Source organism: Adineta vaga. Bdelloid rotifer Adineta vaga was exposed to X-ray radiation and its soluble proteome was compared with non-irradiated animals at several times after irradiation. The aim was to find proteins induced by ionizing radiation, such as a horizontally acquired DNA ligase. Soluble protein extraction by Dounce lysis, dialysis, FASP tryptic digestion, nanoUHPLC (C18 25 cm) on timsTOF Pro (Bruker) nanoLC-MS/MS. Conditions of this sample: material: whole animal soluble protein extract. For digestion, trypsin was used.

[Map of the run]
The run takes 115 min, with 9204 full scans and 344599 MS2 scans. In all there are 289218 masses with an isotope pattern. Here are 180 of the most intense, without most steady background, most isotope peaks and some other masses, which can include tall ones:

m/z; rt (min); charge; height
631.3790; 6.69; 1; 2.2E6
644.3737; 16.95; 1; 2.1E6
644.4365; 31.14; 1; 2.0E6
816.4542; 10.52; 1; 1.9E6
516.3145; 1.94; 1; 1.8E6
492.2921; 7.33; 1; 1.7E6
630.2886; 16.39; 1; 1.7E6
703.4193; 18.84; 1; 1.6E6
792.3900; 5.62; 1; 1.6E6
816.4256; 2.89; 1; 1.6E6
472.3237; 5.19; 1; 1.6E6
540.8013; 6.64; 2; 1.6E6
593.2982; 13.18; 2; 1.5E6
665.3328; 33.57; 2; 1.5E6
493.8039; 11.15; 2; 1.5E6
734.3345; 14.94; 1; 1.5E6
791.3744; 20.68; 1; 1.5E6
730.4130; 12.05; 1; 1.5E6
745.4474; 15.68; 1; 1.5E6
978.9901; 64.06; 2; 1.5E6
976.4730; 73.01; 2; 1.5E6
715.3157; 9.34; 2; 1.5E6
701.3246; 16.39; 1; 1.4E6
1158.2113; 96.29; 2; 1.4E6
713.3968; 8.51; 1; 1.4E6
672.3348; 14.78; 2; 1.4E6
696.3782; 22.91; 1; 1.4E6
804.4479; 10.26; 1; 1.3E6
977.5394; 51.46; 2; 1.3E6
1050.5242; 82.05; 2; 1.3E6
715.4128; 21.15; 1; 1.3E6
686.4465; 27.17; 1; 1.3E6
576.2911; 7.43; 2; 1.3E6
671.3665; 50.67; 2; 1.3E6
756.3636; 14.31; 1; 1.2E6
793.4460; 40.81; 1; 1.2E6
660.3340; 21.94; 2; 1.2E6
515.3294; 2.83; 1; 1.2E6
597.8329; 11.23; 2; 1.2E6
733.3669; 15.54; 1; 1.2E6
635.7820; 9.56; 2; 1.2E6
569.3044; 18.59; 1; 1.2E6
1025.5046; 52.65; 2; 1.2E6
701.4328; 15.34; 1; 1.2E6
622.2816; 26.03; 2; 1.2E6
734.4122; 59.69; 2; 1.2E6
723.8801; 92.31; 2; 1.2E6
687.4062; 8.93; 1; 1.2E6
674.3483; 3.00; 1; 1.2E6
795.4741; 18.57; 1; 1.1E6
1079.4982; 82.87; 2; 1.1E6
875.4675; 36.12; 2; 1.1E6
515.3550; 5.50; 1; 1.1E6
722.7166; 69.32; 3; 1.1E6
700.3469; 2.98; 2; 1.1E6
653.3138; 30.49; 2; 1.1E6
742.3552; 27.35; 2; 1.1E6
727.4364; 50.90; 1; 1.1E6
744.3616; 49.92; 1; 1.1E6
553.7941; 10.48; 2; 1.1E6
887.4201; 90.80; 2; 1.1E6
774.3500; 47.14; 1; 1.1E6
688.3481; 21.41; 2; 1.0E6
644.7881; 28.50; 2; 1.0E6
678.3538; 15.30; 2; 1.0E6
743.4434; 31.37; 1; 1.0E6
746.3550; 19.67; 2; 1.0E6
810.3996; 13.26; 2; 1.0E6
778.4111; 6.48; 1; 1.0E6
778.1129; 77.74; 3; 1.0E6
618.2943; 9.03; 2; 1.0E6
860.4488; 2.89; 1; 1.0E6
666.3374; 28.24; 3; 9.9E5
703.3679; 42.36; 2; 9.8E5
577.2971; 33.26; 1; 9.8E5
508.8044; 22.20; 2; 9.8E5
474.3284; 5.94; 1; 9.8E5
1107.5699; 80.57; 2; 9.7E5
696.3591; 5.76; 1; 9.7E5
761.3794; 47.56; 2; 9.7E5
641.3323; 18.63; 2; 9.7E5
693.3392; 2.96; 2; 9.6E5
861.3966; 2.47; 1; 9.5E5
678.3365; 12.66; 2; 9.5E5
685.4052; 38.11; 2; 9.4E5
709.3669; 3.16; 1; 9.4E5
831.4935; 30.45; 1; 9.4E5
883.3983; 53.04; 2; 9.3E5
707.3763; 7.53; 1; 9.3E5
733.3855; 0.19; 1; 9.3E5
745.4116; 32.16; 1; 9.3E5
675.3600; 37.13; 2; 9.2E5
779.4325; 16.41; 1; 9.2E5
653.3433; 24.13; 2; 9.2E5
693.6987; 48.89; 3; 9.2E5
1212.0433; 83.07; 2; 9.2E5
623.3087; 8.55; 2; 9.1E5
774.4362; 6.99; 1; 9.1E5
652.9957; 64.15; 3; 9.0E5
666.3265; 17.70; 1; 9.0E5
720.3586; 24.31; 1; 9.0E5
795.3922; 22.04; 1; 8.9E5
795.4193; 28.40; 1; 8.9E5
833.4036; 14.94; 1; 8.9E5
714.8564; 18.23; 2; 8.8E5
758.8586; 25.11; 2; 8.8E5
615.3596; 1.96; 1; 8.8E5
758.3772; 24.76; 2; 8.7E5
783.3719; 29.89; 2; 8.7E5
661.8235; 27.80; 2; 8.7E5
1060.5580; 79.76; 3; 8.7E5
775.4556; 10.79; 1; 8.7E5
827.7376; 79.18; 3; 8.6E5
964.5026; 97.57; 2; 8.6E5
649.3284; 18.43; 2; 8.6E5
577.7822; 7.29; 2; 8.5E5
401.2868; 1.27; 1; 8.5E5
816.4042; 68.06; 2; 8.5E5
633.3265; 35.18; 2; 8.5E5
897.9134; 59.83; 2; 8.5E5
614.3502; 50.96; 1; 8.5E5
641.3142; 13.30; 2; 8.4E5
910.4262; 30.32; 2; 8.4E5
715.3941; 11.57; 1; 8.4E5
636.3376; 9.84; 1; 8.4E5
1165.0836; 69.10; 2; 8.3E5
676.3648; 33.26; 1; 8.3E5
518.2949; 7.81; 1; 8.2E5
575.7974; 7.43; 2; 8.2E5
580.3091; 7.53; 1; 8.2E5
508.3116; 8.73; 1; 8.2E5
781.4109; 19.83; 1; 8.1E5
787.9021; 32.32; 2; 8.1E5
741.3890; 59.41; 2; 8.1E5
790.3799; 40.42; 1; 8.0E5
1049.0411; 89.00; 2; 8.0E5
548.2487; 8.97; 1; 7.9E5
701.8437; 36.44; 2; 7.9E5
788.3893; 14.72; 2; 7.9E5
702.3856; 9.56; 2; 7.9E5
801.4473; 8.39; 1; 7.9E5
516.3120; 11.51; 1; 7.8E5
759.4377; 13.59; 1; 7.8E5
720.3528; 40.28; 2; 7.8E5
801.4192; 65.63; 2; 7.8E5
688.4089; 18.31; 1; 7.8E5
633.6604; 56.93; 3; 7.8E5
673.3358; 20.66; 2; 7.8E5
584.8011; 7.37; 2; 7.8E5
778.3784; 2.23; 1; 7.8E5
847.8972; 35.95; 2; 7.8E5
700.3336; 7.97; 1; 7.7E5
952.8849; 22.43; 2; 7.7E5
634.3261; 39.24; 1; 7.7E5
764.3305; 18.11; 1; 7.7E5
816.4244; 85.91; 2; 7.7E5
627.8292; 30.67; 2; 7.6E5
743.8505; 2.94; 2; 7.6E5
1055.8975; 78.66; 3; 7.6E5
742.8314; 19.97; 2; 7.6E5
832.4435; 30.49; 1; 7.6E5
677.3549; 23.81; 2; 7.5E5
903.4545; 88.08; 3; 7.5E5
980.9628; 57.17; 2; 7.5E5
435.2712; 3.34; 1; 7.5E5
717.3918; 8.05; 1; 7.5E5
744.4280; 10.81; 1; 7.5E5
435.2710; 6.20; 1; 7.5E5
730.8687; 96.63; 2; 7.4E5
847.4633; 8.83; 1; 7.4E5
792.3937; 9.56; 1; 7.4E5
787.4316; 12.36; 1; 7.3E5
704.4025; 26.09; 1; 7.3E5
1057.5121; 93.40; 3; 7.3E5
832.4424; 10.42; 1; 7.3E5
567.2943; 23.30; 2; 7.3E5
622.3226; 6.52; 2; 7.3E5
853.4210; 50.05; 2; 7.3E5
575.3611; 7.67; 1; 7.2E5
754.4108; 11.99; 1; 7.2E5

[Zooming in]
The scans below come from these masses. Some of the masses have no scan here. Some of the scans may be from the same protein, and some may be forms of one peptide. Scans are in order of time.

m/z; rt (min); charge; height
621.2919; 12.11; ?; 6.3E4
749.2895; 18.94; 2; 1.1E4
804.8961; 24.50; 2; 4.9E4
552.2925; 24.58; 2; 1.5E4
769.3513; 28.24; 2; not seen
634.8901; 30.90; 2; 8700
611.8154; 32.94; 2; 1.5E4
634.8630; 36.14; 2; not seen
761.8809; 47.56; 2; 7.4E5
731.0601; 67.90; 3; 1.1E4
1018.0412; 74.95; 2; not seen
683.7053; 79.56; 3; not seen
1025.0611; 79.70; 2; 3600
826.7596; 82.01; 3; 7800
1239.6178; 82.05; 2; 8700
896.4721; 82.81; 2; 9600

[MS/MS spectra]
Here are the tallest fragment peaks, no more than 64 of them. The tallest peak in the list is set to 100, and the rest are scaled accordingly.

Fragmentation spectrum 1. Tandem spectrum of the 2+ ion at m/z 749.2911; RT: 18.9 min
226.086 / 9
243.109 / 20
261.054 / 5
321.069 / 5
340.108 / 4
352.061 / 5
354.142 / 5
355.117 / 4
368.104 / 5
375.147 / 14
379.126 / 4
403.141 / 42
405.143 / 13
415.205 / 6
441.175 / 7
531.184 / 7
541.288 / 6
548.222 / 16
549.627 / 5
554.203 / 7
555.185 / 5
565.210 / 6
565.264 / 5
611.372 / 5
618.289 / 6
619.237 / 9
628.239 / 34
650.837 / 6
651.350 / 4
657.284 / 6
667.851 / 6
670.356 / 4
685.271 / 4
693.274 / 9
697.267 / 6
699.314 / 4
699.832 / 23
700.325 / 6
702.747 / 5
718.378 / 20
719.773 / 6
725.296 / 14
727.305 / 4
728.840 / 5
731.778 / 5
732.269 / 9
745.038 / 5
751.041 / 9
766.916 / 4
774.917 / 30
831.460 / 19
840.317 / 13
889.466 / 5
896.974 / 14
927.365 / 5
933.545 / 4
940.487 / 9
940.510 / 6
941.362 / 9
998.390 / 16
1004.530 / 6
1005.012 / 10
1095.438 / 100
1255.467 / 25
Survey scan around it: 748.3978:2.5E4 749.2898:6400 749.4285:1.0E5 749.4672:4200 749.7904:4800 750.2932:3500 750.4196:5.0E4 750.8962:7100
Peak annotations: [(565.264, "y4"), (725.296, "y5"), (840.317, "y6"), (941.362, "y7"), (998.390, "y8"), (1095.438, "y9"), (548.222, "y9^2"), (1255.467, "y10"), (628.239, "y10^2"), (243.109, "b2"), (403.141, "b3"), (619.237, "y10-H2O^2"), (226.086, "b2-NH3"), (375.147, "a3"), (321.069, "int C(cam)C(cam)"), (531.184, "int PGTDC(cam)")]
Suggested sequence: NQC(cam)PGTDC(cam)C(cam)MVR, probability 99%
From: Transmembrane protein (EDS130_LOCUS8228, A0A813XL58, Adineta ricciae)

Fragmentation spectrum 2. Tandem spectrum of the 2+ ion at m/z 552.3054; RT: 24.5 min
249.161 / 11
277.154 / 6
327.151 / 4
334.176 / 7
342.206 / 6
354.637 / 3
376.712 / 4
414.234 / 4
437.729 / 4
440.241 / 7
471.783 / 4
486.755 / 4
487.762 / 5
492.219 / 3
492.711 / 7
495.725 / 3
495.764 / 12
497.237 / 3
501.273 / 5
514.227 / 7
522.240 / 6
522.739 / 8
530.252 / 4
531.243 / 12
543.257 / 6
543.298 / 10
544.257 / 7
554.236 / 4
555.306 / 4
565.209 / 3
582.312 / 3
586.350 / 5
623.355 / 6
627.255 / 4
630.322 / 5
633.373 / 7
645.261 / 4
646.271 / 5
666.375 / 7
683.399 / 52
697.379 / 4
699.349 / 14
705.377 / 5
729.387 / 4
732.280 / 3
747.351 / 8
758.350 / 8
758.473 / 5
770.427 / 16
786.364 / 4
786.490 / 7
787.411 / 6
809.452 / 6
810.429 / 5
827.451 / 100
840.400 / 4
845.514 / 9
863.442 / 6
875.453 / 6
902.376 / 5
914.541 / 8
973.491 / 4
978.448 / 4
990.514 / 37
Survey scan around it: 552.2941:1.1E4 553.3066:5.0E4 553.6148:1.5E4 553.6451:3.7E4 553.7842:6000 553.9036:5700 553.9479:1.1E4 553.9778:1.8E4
Peak annotations: [(586.350, "y4"), (683.399, "y5"), (342.206, "y5^2"), (770.427, "y6"), (827.451, "y7"), (414.234, "y7^2"), (990.514, "y8"), (495.764, "y8^2"), (277.154, "b2"), (334.176, "b3"), (666.375, "y5-NH3"), (376.712, "y6-H2O^2"), (809.452, "y7-H2O"), (810.429, "y7-NH3"), (973.491, "y8-NH3"), (486.755, "y8-H2O^2"), (249.161, "a2"), (543.298, "precursor-H2O^2"), (440.241, "int PWR")]
Suggested sequence: IYGSPWRPK, probability 85% or other, probability 15%
From: Calcineurin-like phosphoesterase domain-containing protein (JYZ213_LOCUS11855, A0A818MI14, Adineta steineri)

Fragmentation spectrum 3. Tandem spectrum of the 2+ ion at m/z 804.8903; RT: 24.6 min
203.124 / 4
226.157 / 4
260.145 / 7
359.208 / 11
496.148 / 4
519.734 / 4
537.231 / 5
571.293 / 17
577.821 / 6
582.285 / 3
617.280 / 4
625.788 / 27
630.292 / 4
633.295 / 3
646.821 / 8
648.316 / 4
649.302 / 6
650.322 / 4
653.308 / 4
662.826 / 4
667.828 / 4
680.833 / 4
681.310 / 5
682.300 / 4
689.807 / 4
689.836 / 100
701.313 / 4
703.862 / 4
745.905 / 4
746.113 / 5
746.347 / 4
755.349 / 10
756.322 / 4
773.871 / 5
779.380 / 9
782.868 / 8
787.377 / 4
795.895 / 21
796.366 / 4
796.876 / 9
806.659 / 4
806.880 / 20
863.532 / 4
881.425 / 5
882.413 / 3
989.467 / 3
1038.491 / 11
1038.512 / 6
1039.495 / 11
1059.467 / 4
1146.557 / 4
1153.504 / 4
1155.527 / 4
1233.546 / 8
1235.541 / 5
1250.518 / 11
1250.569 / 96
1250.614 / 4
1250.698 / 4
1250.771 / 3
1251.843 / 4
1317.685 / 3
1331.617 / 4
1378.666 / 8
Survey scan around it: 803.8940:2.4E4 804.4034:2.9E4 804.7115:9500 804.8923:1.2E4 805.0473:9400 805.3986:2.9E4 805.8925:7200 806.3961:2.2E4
Peak annotations: [(650.322, "y5"), (779.380, "y6"), (1038.491, "y9"), (1153.504, "y10"), (1250.569, "y11"), (625.788, "y11^2"), (1378.666, "y12"), (689.836, "y12^2"), (755.349, "y13^2"), (359.208, "b3"), (571.293, "b5"), (633.295, "y5-NH3"), (1233.546, "y11-NH3"), (617.280, "y11-NH3^2"), (680.833, "y12-H2O^2"), (681.310, "y12-NH3^2"), (746.347, "y13-H2O^2"), (203.124, "a2"), (795.895, "precursor-H2O^2"), (796.366, "precursor-NH3^2"), (226.157, "int KP"), (260.145, "int MK"), (1039.495, "y9 13C")]
Suggested sequence: VMKPDGTTEC(cam)LTTR, probability 99%
From: Zinc finger CCCH domain-containing protein 14 (EDS130_LOCUS19012, A0A815CSH7, Adineta ricciae)

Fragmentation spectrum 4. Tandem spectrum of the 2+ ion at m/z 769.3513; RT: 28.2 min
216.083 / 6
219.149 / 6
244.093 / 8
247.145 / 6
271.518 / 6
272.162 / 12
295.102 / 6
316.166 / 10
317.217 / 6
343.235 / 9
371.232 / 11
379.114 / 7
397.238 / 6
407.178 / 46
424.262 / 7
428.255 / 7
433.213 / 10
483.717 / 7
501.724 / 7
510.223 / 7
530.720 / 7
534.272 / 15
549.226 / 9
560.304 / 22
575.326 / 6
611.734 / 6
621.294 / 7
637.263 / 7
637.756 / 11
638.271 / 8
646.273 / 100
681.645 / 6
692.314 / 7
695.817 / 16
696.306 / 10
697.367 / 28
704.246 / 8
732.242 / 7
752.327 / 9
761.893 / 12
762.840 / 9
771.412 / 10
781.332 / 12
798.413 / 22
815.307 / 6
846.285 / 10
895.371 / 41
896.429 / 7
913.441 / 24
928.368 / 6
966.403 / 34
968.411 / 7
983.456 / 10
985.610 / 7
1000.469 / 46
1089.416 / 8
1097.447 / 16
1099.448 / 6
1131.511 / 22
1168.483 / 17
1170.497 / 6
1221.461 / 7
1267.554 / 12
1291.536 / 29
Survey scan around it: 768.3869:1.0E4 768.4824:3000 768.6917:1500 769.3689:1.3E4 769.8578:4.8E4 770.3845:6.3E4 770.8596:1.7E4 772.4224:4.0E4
Peak annotations: [(317.217, "y3"), (560.304, "y5"), (697.367, "y6"), (798.413, "y7"), (913.441, "y8"), (1000.469, "y9"), (1131.511, "y10"), (1291.536, "y11"), (646.273, "y11^2"), (695.817, "y12^2"), (247.145, "b2"), (407.178, "b3"), (1221.461, "b10"), (428.255, "y4-H2O"), (983.456, "y9-NH3"), (637.263, "y11-H2O^2"), (637.756, "y11-NH3^2"), (219.149, "a2"), (244.093, "int NE"), (379.114, "int C(cam)MS")]
Suggested sequence: FVC(cam)MSDTHNEIGK, probability 90%
From: Calcineurin-like phosphoesterase domain-containing protein (JYZ213_LOCUS11855, A0A818MI14, Adineta steineri)
Probably mixed in: SAIVAMANC(cam)STGSNR (2+, m/z 769.85): b3 272.162, b4 371.232, y4 433.213, y6 621.294, y7 781.332, y8 895.371, y9 966.403, y10 1097.447, y11 1168.483, y12 1267.554

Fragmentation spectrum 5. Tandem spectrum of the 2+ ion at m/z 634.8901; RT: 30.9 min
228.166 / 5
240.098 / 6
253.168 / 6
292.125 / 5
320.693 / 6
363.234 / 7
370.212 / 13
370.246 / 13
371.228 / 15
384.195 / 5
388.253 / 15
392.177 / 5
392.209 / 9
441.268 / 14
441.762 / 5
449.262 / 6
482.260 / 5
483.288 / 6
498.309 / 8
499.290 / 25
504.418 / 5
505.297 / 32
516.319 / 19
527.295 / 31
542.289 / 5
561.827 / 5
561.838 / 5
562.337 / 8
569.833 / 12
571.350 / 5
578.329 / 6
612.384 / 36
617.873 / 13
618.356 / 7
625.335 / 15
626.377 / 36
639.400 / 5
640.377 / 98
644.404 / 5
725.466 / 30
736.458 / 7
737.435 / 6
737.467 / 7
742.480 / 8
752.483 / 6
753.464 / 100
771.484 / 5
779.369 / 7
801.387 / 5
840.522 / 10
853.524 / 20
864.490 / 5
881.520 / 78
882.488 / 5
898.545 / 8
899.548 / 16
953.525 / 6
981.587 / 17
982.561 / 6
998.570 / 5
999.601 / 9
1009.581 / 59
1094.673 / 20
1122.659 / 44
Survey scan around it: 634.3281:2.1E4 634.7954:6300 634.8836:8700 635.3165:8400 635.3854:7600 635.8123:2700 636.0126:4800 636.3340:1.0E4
Peak annotations: [(388.253, "y3"), (516.319, "y4"), (742.480, "y6"), (999.601, "y8"), (527.295, "b4"), (640.377, "b5"), (320.693, "b5^2"), (753.464, "b6"), (881.520, "b7"), (441.268, "b7^2"), (1009.581, "b8"), (505.297, "b8^2"), (1122.659, "b9"), (561.838, "b9^2"), (370.246, "y3-H2O"), (371.228, "y3-NH3"), (499.290, "y4-NH3"), (725.466, "y6-NH3"), (363.234, "y6-NH3^2"), (853.524, "y7-NH3"), (981.587, "y8-H2O"), (982.561, "y8-NH3"), (569.833, "y9-NH3^2"), (253.168, "b2-NH3"), (864.490, "b7-NH3"), (612.384, "a5"), (1094.673, "a9"), (626.377, "precursor-NH3^2"), (370.212, "int IQQ")]
Suggested sequence: LREQIIQQLK, probability 90%
From: FYVE-type domain-containing protein (IZO911_LOCUS15217, A0A814DHV9, Adineta steineri)

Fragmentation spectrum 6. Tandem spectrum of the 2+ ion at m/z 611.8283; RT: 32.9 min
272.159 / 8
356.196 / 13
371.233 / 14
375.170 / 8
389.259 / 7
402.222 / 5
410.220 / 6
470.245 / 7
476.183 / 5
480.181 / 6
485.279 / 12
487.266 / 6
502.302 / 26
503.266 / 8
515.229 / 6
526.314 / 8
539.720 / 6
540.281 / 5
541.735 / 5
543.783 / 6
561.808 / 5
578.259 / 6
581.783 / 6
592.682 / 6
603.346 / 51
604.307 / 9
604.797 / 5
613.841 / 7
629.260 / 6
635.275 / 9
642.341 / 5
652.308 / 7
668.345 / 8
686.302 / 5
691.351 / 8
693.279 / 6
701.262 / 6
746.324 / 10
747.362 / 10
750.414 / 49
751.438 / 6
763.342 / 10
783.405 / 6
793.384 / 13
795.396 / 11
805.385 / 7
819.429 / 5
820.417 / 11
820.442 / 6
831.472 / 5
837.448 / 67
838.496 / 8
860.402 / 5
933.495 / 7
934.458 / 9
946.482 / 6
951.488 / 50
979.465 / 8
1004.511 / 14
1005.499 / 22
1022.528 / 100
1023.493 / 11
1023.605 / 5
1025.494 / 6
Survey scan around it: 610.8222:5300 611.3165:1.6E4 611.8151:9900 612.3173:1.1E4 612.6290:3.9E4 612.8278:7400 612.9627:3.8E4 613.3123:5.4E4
Peak annotations: [(502.302, "y4"), (603.346, "y5"), (750.414, "y6"), (837.448, "y7"), (951.488, "y8"), (1022.528, "y9"), (272.159, "b3"), (371.233, "y3-NH3"), (819.429, "y7-H2O"), (820.417, "y7-NH3"), (410.220, "y7-H2O^2"), (934.458, "y8-NH3"), (1004.511, "y9-H2O"), (1005.499, "y9-NH3"), (356.196, "int NQL")]
Suggested sequence: TVANSFTNQLK, probability 98%
From: FYVE-type domain-containing protein (IZO911_LOCUS15217, A0A814DHV9, Adineta steineri)

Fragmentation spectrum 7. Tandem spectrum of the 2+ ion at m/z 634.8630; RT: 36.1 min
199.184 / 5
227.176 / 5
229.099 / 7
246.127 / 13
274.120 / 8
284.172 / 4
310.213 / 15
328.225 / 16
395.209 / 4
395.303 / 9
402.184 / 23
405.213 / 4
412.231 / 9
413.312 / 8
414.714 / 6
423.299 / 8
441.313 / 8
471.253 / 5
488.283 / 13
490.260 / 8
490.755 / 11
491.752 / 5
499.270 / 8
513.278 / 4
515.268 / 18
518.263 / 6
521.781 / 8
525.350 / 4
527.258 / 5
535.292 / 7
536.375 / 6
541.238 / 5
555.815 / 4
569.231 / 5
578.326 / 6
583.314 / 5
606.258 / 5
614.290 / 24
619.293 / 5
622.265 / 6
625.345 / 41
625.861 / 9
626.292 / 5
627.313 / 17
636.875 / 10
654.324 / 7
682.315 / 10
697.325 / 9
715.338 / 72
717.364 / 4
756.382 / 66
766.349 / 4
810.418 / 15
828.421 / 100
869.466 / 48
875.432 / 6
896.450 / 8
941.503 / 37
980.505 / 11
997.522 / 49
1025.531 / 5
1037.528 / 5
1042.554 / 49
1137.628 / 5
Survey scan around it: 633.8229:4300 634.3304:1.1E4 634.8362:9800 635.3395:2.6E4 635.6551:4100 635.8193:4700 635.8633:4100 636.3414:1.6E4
Peak annotations: [(284.172, "y2"), (412.231, "y3"), (527.258, "y4"), (614.290, "y5"), (715.338, "y6"), (828.421, "y7"), (414.714, "y7^2"), (941.503, "y8"), (471.253, "y8^2"), (1042.554, "y9"), (521.781, "y9^2"), (578.326, "y10^2"), (227.176, "b2"), (328.225, "b3"), (441.313, "b4"), (697.325, "y6-H2O"), (810.418, "y7-H2O"), (1025.531, "y9-NH3"), (1137.628, "y10-H2O"), (310.213, "b3-H2O"), (423.299, "b4-H2O"), (199.184, "a2"), (413.312, "a4"), (625.861, "precursor-H2O^2")]
Suggested sequence: LLTILTSDQHK, probability 99%
From: FYVE-type domain-containing protein (IZO911_LOCUS15217, A0A814DHV9, Adineta steineri)

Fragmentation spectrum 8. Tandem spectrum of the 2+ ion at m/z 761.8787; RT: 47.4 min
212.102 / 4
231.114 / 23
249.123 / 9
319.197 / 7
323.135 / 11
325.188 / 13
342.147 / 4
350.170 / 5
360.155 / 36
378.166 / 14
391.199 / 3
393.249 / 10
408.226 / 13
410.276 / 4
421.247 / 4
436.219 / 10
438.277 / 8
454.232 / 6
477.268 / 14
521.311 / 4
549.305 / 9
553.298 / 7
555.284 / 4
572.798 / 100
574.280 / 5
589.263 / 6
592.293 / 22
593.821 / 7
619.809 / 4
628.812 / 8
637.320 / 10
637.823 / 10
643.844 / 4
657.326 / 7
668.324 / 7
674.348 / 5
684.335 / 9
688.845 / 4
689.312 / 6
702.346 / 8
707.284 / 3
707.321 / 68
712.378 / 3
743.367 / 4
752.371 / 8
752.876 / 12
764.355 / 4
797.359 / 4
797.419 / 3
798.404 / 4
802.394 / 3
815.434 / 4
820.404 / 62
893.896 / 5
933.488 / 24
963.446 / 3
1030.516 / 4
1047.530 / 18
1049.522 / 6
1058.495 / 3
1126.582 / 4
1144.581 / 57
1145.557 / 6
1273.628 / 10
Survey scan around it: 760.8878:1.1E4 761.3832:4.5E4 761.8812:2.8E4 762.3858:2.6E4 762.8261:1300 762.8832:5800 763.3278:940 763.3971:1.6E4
Peak annotations: [(820.404, "y9"), (752.876, "precursor-H2O^2")]
Suggested sequence: GGGGGGFRGRGGGGGGFR, probability 30% or TFNQPTIIDYFY isolated at M+1, probability 10% or other, probability 60%

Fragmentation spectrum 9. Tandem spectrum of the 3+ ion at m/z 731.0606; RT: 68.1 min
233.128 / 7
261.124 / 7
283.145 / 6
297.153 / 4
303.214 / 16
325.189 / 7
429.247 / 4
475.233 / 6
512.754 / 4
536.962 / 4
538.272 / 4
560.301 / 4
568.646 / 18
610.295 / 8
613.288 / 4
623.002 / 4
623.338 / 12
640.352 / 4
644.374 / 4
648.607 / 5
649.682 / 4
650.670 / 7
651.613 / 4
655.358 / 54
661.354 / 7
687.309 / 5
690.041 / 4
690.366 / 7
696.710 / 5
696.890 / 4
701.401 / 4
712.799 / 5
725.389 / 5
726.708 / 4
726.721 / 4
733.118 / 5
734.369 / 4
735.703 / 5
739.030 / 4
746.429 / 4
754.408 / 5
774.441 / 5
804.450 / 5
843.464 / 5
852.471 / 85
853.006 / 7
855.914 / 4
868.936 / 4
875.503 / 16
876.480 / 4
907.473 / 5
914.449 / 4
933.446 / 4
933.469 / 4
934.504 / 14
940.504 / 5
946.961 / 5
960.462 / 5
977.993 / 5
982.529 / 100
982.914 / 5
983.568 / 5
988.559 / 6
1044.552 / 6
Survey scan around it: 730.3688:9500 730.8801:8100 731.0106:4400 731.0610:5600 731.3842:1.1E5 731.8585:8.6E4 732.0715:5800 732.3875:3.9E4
Peak annotations: [(303.214, "y2"), (661.354, "y5"), (774.441, "y6"), (875.503, "y7"), (988.559, "y8"), (640.352, "y10^2"), (696.890, "y11^2"), (754.408, "y12^2"), (852.471, "y14^2"), (623.002, "y15^3"), (982.529, "y16^2"), (325.189, "b3"), (429.247, "y7-H2O^2"), (843.464, "y14-H2O^2"), (725.389, "precursor-NH3^3"), (233.128, "int PY-CO"), (261.124, "int PY")]
Suggested sequence: NLPYPVDIYQLTIDKDKR, probability 99%
From: Protein DPCD (IZO911_LOCUS11404, A0A819H1W9, Adineta steineri)

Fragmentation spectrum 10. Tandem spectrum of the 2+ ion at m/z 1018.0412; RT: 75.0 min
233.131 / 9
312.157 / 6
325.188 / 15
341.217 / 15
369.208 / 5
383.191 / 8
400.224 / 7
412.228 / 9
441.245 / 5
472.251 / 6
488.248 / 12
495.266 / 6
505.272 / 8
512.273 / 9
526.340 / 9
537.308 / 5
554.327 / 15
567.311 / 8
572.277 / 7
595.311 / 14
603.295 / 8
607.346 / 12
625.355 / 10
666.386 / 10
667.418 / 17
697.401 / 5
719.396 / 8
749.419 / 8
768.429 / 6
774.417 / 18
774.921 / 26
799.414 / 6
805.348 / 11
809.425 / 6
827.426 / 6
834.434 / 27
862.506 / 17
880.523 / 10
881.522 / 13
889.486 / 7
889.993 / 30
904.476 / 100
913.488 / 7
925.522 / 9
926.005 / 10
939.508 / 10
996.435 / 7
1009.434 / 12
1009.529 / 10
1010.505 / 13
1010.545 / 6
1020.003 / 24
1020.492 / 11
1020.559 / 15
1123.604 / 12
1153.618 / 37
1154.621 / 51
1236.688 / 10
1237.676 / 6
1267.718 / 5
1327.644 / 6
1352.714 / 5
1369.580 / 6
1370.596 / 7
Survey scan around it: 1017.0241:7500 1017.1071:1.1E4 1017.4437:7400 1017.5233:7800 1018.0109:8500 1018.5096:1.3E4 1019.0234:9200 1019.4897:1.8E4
Relative to scan 9, this peptide measures about 156.09 Da lighter. The peaks in common include scan 9's b3. Shifted by that mass, divided by the ion's charge: scan 9's y5 to 505.272 (y4 here), y7 to 719.396 (y6 here), y14^2 to 774.417 (y13^2 here), y16^2 to 904.476 (y15^2 here).
Peak annotations: [(505.272, "y4"), (719.396, "y6"), (1123.604, "y9"), (1236.688, "y10"), (774.417, "y13^2"), (904.476, "y15^2"), (325.188, "b3"), (488.248, "b4"), (799.414, "b7"), (472.251, "y8-NH3^2"), (1009.529, "precursor-NH3^2"), (312.157, "int PVD"), (572.277, "int PYPVD"), (774.921, "y13^2 13C")]
Suggested sequence: NLPYPVDIYQLTIDKDK, probability 90%
From: Protein DPCD (IZO911_LOCUS11404, A0A819H1W9, Adineta steineri)

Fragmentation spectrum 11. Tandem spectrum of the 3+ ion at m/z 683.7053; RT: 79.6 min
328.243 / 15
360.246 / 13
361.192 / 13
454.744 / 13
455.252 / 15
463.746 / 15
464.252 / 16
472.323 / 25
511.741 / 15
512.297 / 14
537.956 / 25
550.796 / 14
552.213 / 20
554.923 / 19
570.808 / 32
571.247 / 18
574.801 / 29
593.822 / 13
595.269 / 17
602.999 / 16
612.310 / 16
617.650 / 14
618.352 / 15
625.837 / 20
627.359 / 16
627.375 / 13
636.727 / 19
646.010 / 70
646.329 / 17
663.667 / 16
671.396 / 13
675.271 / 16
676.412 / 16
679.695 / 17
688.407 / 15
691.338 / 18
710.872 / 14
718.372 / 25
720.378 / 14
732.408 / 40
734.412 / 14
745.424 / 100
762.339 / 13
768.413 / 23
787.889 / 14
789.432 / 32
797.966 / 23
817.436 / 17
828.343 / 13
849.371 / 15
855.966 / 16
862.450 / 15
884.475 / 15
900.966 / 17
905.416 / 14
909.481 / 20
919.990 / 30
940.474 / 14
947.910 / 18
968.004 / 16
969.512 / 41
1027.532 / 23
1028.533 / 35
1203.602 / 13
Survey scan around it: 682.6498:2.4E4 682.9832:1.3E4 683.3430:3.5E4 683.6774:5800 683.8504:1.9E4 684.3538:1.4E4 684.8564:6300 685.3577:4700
Peak annotations: [(732.408, "y6"), (789.432, "y7"), (463.746, "y8^2"), (1027.532, "y9"), (570.808, "y10^2"), (627.359, "y11^2"), (797.966, "y14^2"), (919.990, "y16^2"), (646.010, "y17^3"), (909.481, "b8"), (454.744, "y8-H2O^2"), (618.352, "y11-H2O^2"), (464.252, "y8^2 13C")]
Suggested sequence: IPEDIDLLLTHGPPYSIR, probability 90%
From: Calcineurin-like phosphoesterase domain-containing protein (JYZ213_LOCUS11855, A0A818MI14, Adineta steineri)

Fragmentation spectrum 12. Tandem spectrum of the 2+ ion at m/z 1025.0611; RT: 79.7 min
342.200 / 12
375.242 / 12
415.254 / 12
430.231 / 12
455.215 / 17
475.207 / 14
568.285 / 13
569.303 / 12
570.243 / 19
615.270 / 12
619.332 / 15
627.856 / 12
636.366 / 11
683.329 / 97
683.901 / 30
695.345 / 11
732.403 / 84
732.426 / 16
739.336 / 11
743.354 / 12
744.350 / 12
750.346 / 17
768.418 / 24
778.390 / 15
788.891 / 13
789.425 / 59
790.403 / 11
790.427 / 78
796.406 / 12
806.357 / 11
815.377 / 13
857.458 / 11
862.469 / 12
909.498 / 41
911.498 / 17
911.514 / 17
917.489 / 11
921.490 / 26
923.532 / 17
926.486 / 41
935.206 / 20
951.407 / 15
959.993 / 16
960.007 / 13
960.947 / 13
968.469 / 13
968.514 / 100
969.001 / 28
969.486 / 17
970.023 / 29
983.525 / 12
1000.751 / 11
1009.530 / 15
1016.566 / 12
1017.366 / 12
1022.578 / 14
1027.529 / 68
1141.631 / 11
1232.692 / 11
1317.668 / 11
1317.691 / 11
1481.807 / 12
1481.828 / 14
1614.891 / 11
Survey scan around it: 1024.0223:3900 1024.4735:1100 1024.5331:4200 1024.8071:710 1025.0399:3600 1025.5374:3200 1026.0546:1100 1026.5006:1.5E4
The same neutral mass as scan 11, in a different charge state and at about the same time. Shared peaks include that scan's b8, y6, y7 and y9.
Peak annotations: [(375.242, "y3"), (732.403, "y6"), (789.425, "y7"), (926.486, "y8"), (1027.529, "y9"), (683.901, "y12^2"), (1481.807, "y13"), (968.514, "y17^2"), (455.215, "b4"), (683.329, "b6"), (796.406, "b7"), (909.498, "b8"), (1022.578, "b9"), (1317.691, "b12"), (1009.530, "y9-H2O"), (959.993, "y17-NH3^2"), (778.390, "b7-H2O"), (768.418, "a7"), (342.200, "int IDL"), (570.243, "int PEDID")]
Suggested sequence: IPEDIDLLLTHGPPYSIR, probability 99%
From: Calcineurin-like phosphoesterase domain-containing protein (JYZ213_LOCUS11855, A0A818MI14, Adineta steineri)

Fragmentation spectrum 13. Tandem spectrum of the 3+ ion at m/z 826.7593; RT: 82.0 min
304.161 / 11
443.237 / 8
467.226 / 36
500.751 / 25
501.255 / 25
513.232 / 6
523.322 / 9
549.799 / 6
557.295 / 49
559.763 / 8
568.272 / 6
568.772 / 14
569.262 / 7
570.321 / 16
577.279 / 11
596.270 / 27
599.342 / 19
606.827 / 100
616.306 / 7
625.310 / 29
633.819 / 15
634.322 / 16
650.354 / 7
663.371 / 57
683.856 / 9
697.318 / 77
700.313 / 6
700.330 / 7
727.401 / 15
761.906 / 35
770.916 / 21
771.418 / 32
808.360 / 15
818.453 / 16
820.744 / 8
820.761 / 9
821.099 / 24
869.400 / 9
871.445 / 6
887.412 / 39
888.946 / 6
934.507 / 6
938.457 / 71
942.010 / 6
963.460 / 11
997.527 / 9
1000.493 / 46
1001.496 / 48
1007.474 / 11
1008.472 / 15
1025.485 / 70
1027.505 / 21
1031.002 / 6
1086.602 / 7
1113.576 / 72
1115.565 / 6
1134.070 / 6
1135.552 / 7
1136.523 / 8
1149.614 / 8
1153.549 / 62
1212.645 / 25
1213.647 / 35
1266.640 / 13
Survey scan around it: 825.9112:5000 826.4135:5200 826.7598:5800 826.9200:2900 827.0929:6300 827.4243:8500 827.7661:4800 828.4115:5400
Peak annotations: nothing assigned
Suggested sequence: unassigned

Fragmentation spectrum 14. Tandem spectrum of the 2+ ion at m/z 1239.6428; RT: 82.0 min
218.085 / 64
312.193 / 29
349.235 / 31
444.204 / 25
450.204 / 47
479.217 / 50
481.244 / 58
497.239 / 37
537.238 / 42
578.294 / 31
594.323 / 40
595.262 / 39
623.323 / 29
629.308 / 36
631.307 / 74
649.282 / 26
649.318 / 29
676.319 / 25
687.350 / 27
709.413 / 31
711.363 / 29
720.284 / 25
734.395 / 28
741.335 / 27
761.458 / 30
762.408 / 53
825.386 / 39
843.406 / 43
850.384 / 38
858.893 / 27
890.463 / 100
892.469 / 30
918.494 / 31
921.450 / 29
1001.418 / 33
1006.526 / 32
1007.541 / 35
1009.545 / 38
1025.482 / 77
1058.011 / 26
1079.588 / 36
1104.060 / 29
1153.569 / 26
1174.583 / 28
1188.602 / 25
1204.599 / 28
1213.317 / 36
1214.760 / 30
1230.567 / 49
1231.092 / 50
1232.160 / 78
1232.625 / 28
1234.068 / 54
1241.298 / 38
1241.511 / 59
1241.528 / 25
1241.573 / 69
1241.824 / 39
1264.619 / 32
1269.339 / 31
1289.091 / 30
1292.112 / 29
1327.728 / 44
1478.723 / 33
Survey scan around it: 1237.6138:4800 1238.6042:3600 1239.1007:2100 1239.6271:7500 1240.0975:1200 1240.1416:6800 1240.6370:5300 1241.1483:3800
Peak annotations: nothing assigned
Suggested sequence: unidentified

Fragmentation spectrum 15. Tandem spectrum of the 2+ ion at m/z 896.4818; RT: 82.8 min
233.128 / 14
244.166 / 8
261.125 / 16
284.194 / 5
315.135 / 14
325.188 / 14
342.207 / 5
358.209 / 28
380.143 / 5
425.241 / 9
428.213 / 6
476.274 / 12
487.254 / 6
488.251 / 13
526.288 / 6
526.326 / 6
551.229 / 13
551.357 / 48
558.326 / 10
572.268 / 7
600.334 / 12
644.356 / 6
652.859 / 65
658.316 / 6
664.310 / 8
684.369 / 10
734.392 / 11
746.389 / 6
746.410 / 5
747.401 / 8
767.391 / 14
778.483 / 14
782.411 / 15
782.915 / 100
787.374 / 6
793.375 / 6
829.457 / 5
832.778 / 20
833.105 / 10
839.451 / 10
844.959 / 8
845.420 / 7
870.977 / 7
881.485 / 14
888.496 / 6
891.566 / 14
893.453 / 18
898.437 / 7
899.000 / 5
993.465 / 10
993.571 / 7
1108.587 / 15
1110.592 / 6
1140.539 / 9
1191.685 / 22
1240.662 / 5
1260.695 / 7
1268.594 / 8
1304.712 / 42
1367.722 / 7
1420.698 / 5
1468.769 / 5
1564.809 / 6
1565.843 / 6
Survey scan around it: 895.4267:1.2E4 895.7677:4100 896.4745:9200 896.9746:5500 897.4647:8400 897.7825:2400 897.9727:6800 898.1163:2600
Relative to scan 10, the neutral mass is about 243.12 Da lighter. Recurring here: scan 10's b3 and b4. Shifted by that mass, divided by the ion's charge: that scan's y6 to 476.274 (y4 here), y10 to 993.571 (y8 here), y13^2 to 652.859 (y11^2 here), y15^2 to 782.915 (y13^2 here).
Peak annotations: [(476.274, "y4"), (993.571, "y8"), (1108.587, "y9"), (1304.712, "y11"), (652.859, "y11^2"), (734.392, "y12^2"), (1564.809, "y13"), (782.915, "y13^2"), (839.451, "y14^2"), (325.188, "b3"), (488.251, "b4"), (684.369, "b6"), (425.241, "int PVDI"), (572.268, "int PYPVD")]
Suggested sequence: NLPYPVDIYQLTIDK, probability 99%
From: Protein DPCD (IZO911_LOCUS11404, A0A819H1W9, Adineta steineri)
Probably mixed in: IVEALQFSELLESC(cam)R (2+, m/z 897.46): b5 526.326, y4 551.229, y5 664.310, y8 993.465, y9 1140.539, y10 1268.594

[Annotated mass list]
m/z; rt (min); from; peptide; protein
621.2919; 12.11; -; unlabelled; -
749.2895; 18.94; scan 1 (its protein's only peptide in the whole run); NQC(cam)PGTDC(cam)C(cam)MVR; Transmembrane protein (A0A813XL58) (rests on one peptide)
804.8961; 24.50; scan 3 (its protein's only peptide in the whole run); VMKPDGTTEC(cam)LTTR; Zinc finger CCCH domain-containing protein 14 (A0A815CSH7) (rests on one peptide)
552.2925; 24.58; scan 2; IYGSPWRPK; Calcineurin-like phosphoesterase domain-containing protein (A0A818MI14)
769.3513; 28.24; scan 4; FVC(cam)MSDTHNEIGK; Calcineurin-like phosphoesterase domain-containing protein (A0A818MI14)
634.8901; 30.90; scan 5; LREQIIQQLK; FYVE-type domain-containing protein (A0A814DHV9)
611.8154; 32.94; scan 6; TVANSFTNQLK; FYVE-type domain-containing protein (A0A814DHV9)
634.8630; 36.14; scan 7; LLTILTSDQHK; FYVE-type domain-containing protein (A0A814DHV9)
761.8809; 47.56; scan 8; GGGGGGFRGRGGGGGGFR (only a guess); -
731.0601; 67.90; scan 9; NLPYPVDIYQLTIDKDKR; Protein DPCD (A0A819H1W9)
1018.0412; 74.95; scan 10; NLPYPVDIYQLTIDKDK; Protein DPCD (A0A819H1W9)
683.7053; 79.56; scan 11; IPEDIDLLLTHGPPYSIR; Calcineurin-like phosphoesterase domain-containing protein (A0A818MI14)
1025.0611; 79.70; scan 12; IPEDIDLLLTHGPPYSIR; Calcineurin-like phosphoesterase domain-containing protein (A0A818MI14)
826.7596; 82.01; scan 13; unlabelled; -
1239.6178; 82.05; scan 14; unlabelled; -
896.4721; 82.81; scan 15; NLPYPVDIYQLTIDK; Protein DPCD (A0A819H1W9)

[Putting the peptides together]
- Scans 2, 4, 11 and 12: 3 peptides of Calcineurin-like phosphoesterase domain-containing protein (JYZ213_LOCUS11855, A0A818MI14, Adineta steineri). These scans cover residues 78-90, 171-179 and 204-221 of its 306 residues.
- Scans 5, 6 and 7: 3 peptides of FYVE-type domain-containing protein (IZO911_LOCUS15217, A0A814DHV9, Adineta steineri). These scans cover residues 112-122, 362-371 and 448-458 of its 597 residues.
- Scans 9, 10 and 15: 3 peptides of Protein DPCD (IZO911_LOCUS11404, A0A819H1W9, Adineta steineri). These scans cover residues 116-133 of its 512 residues.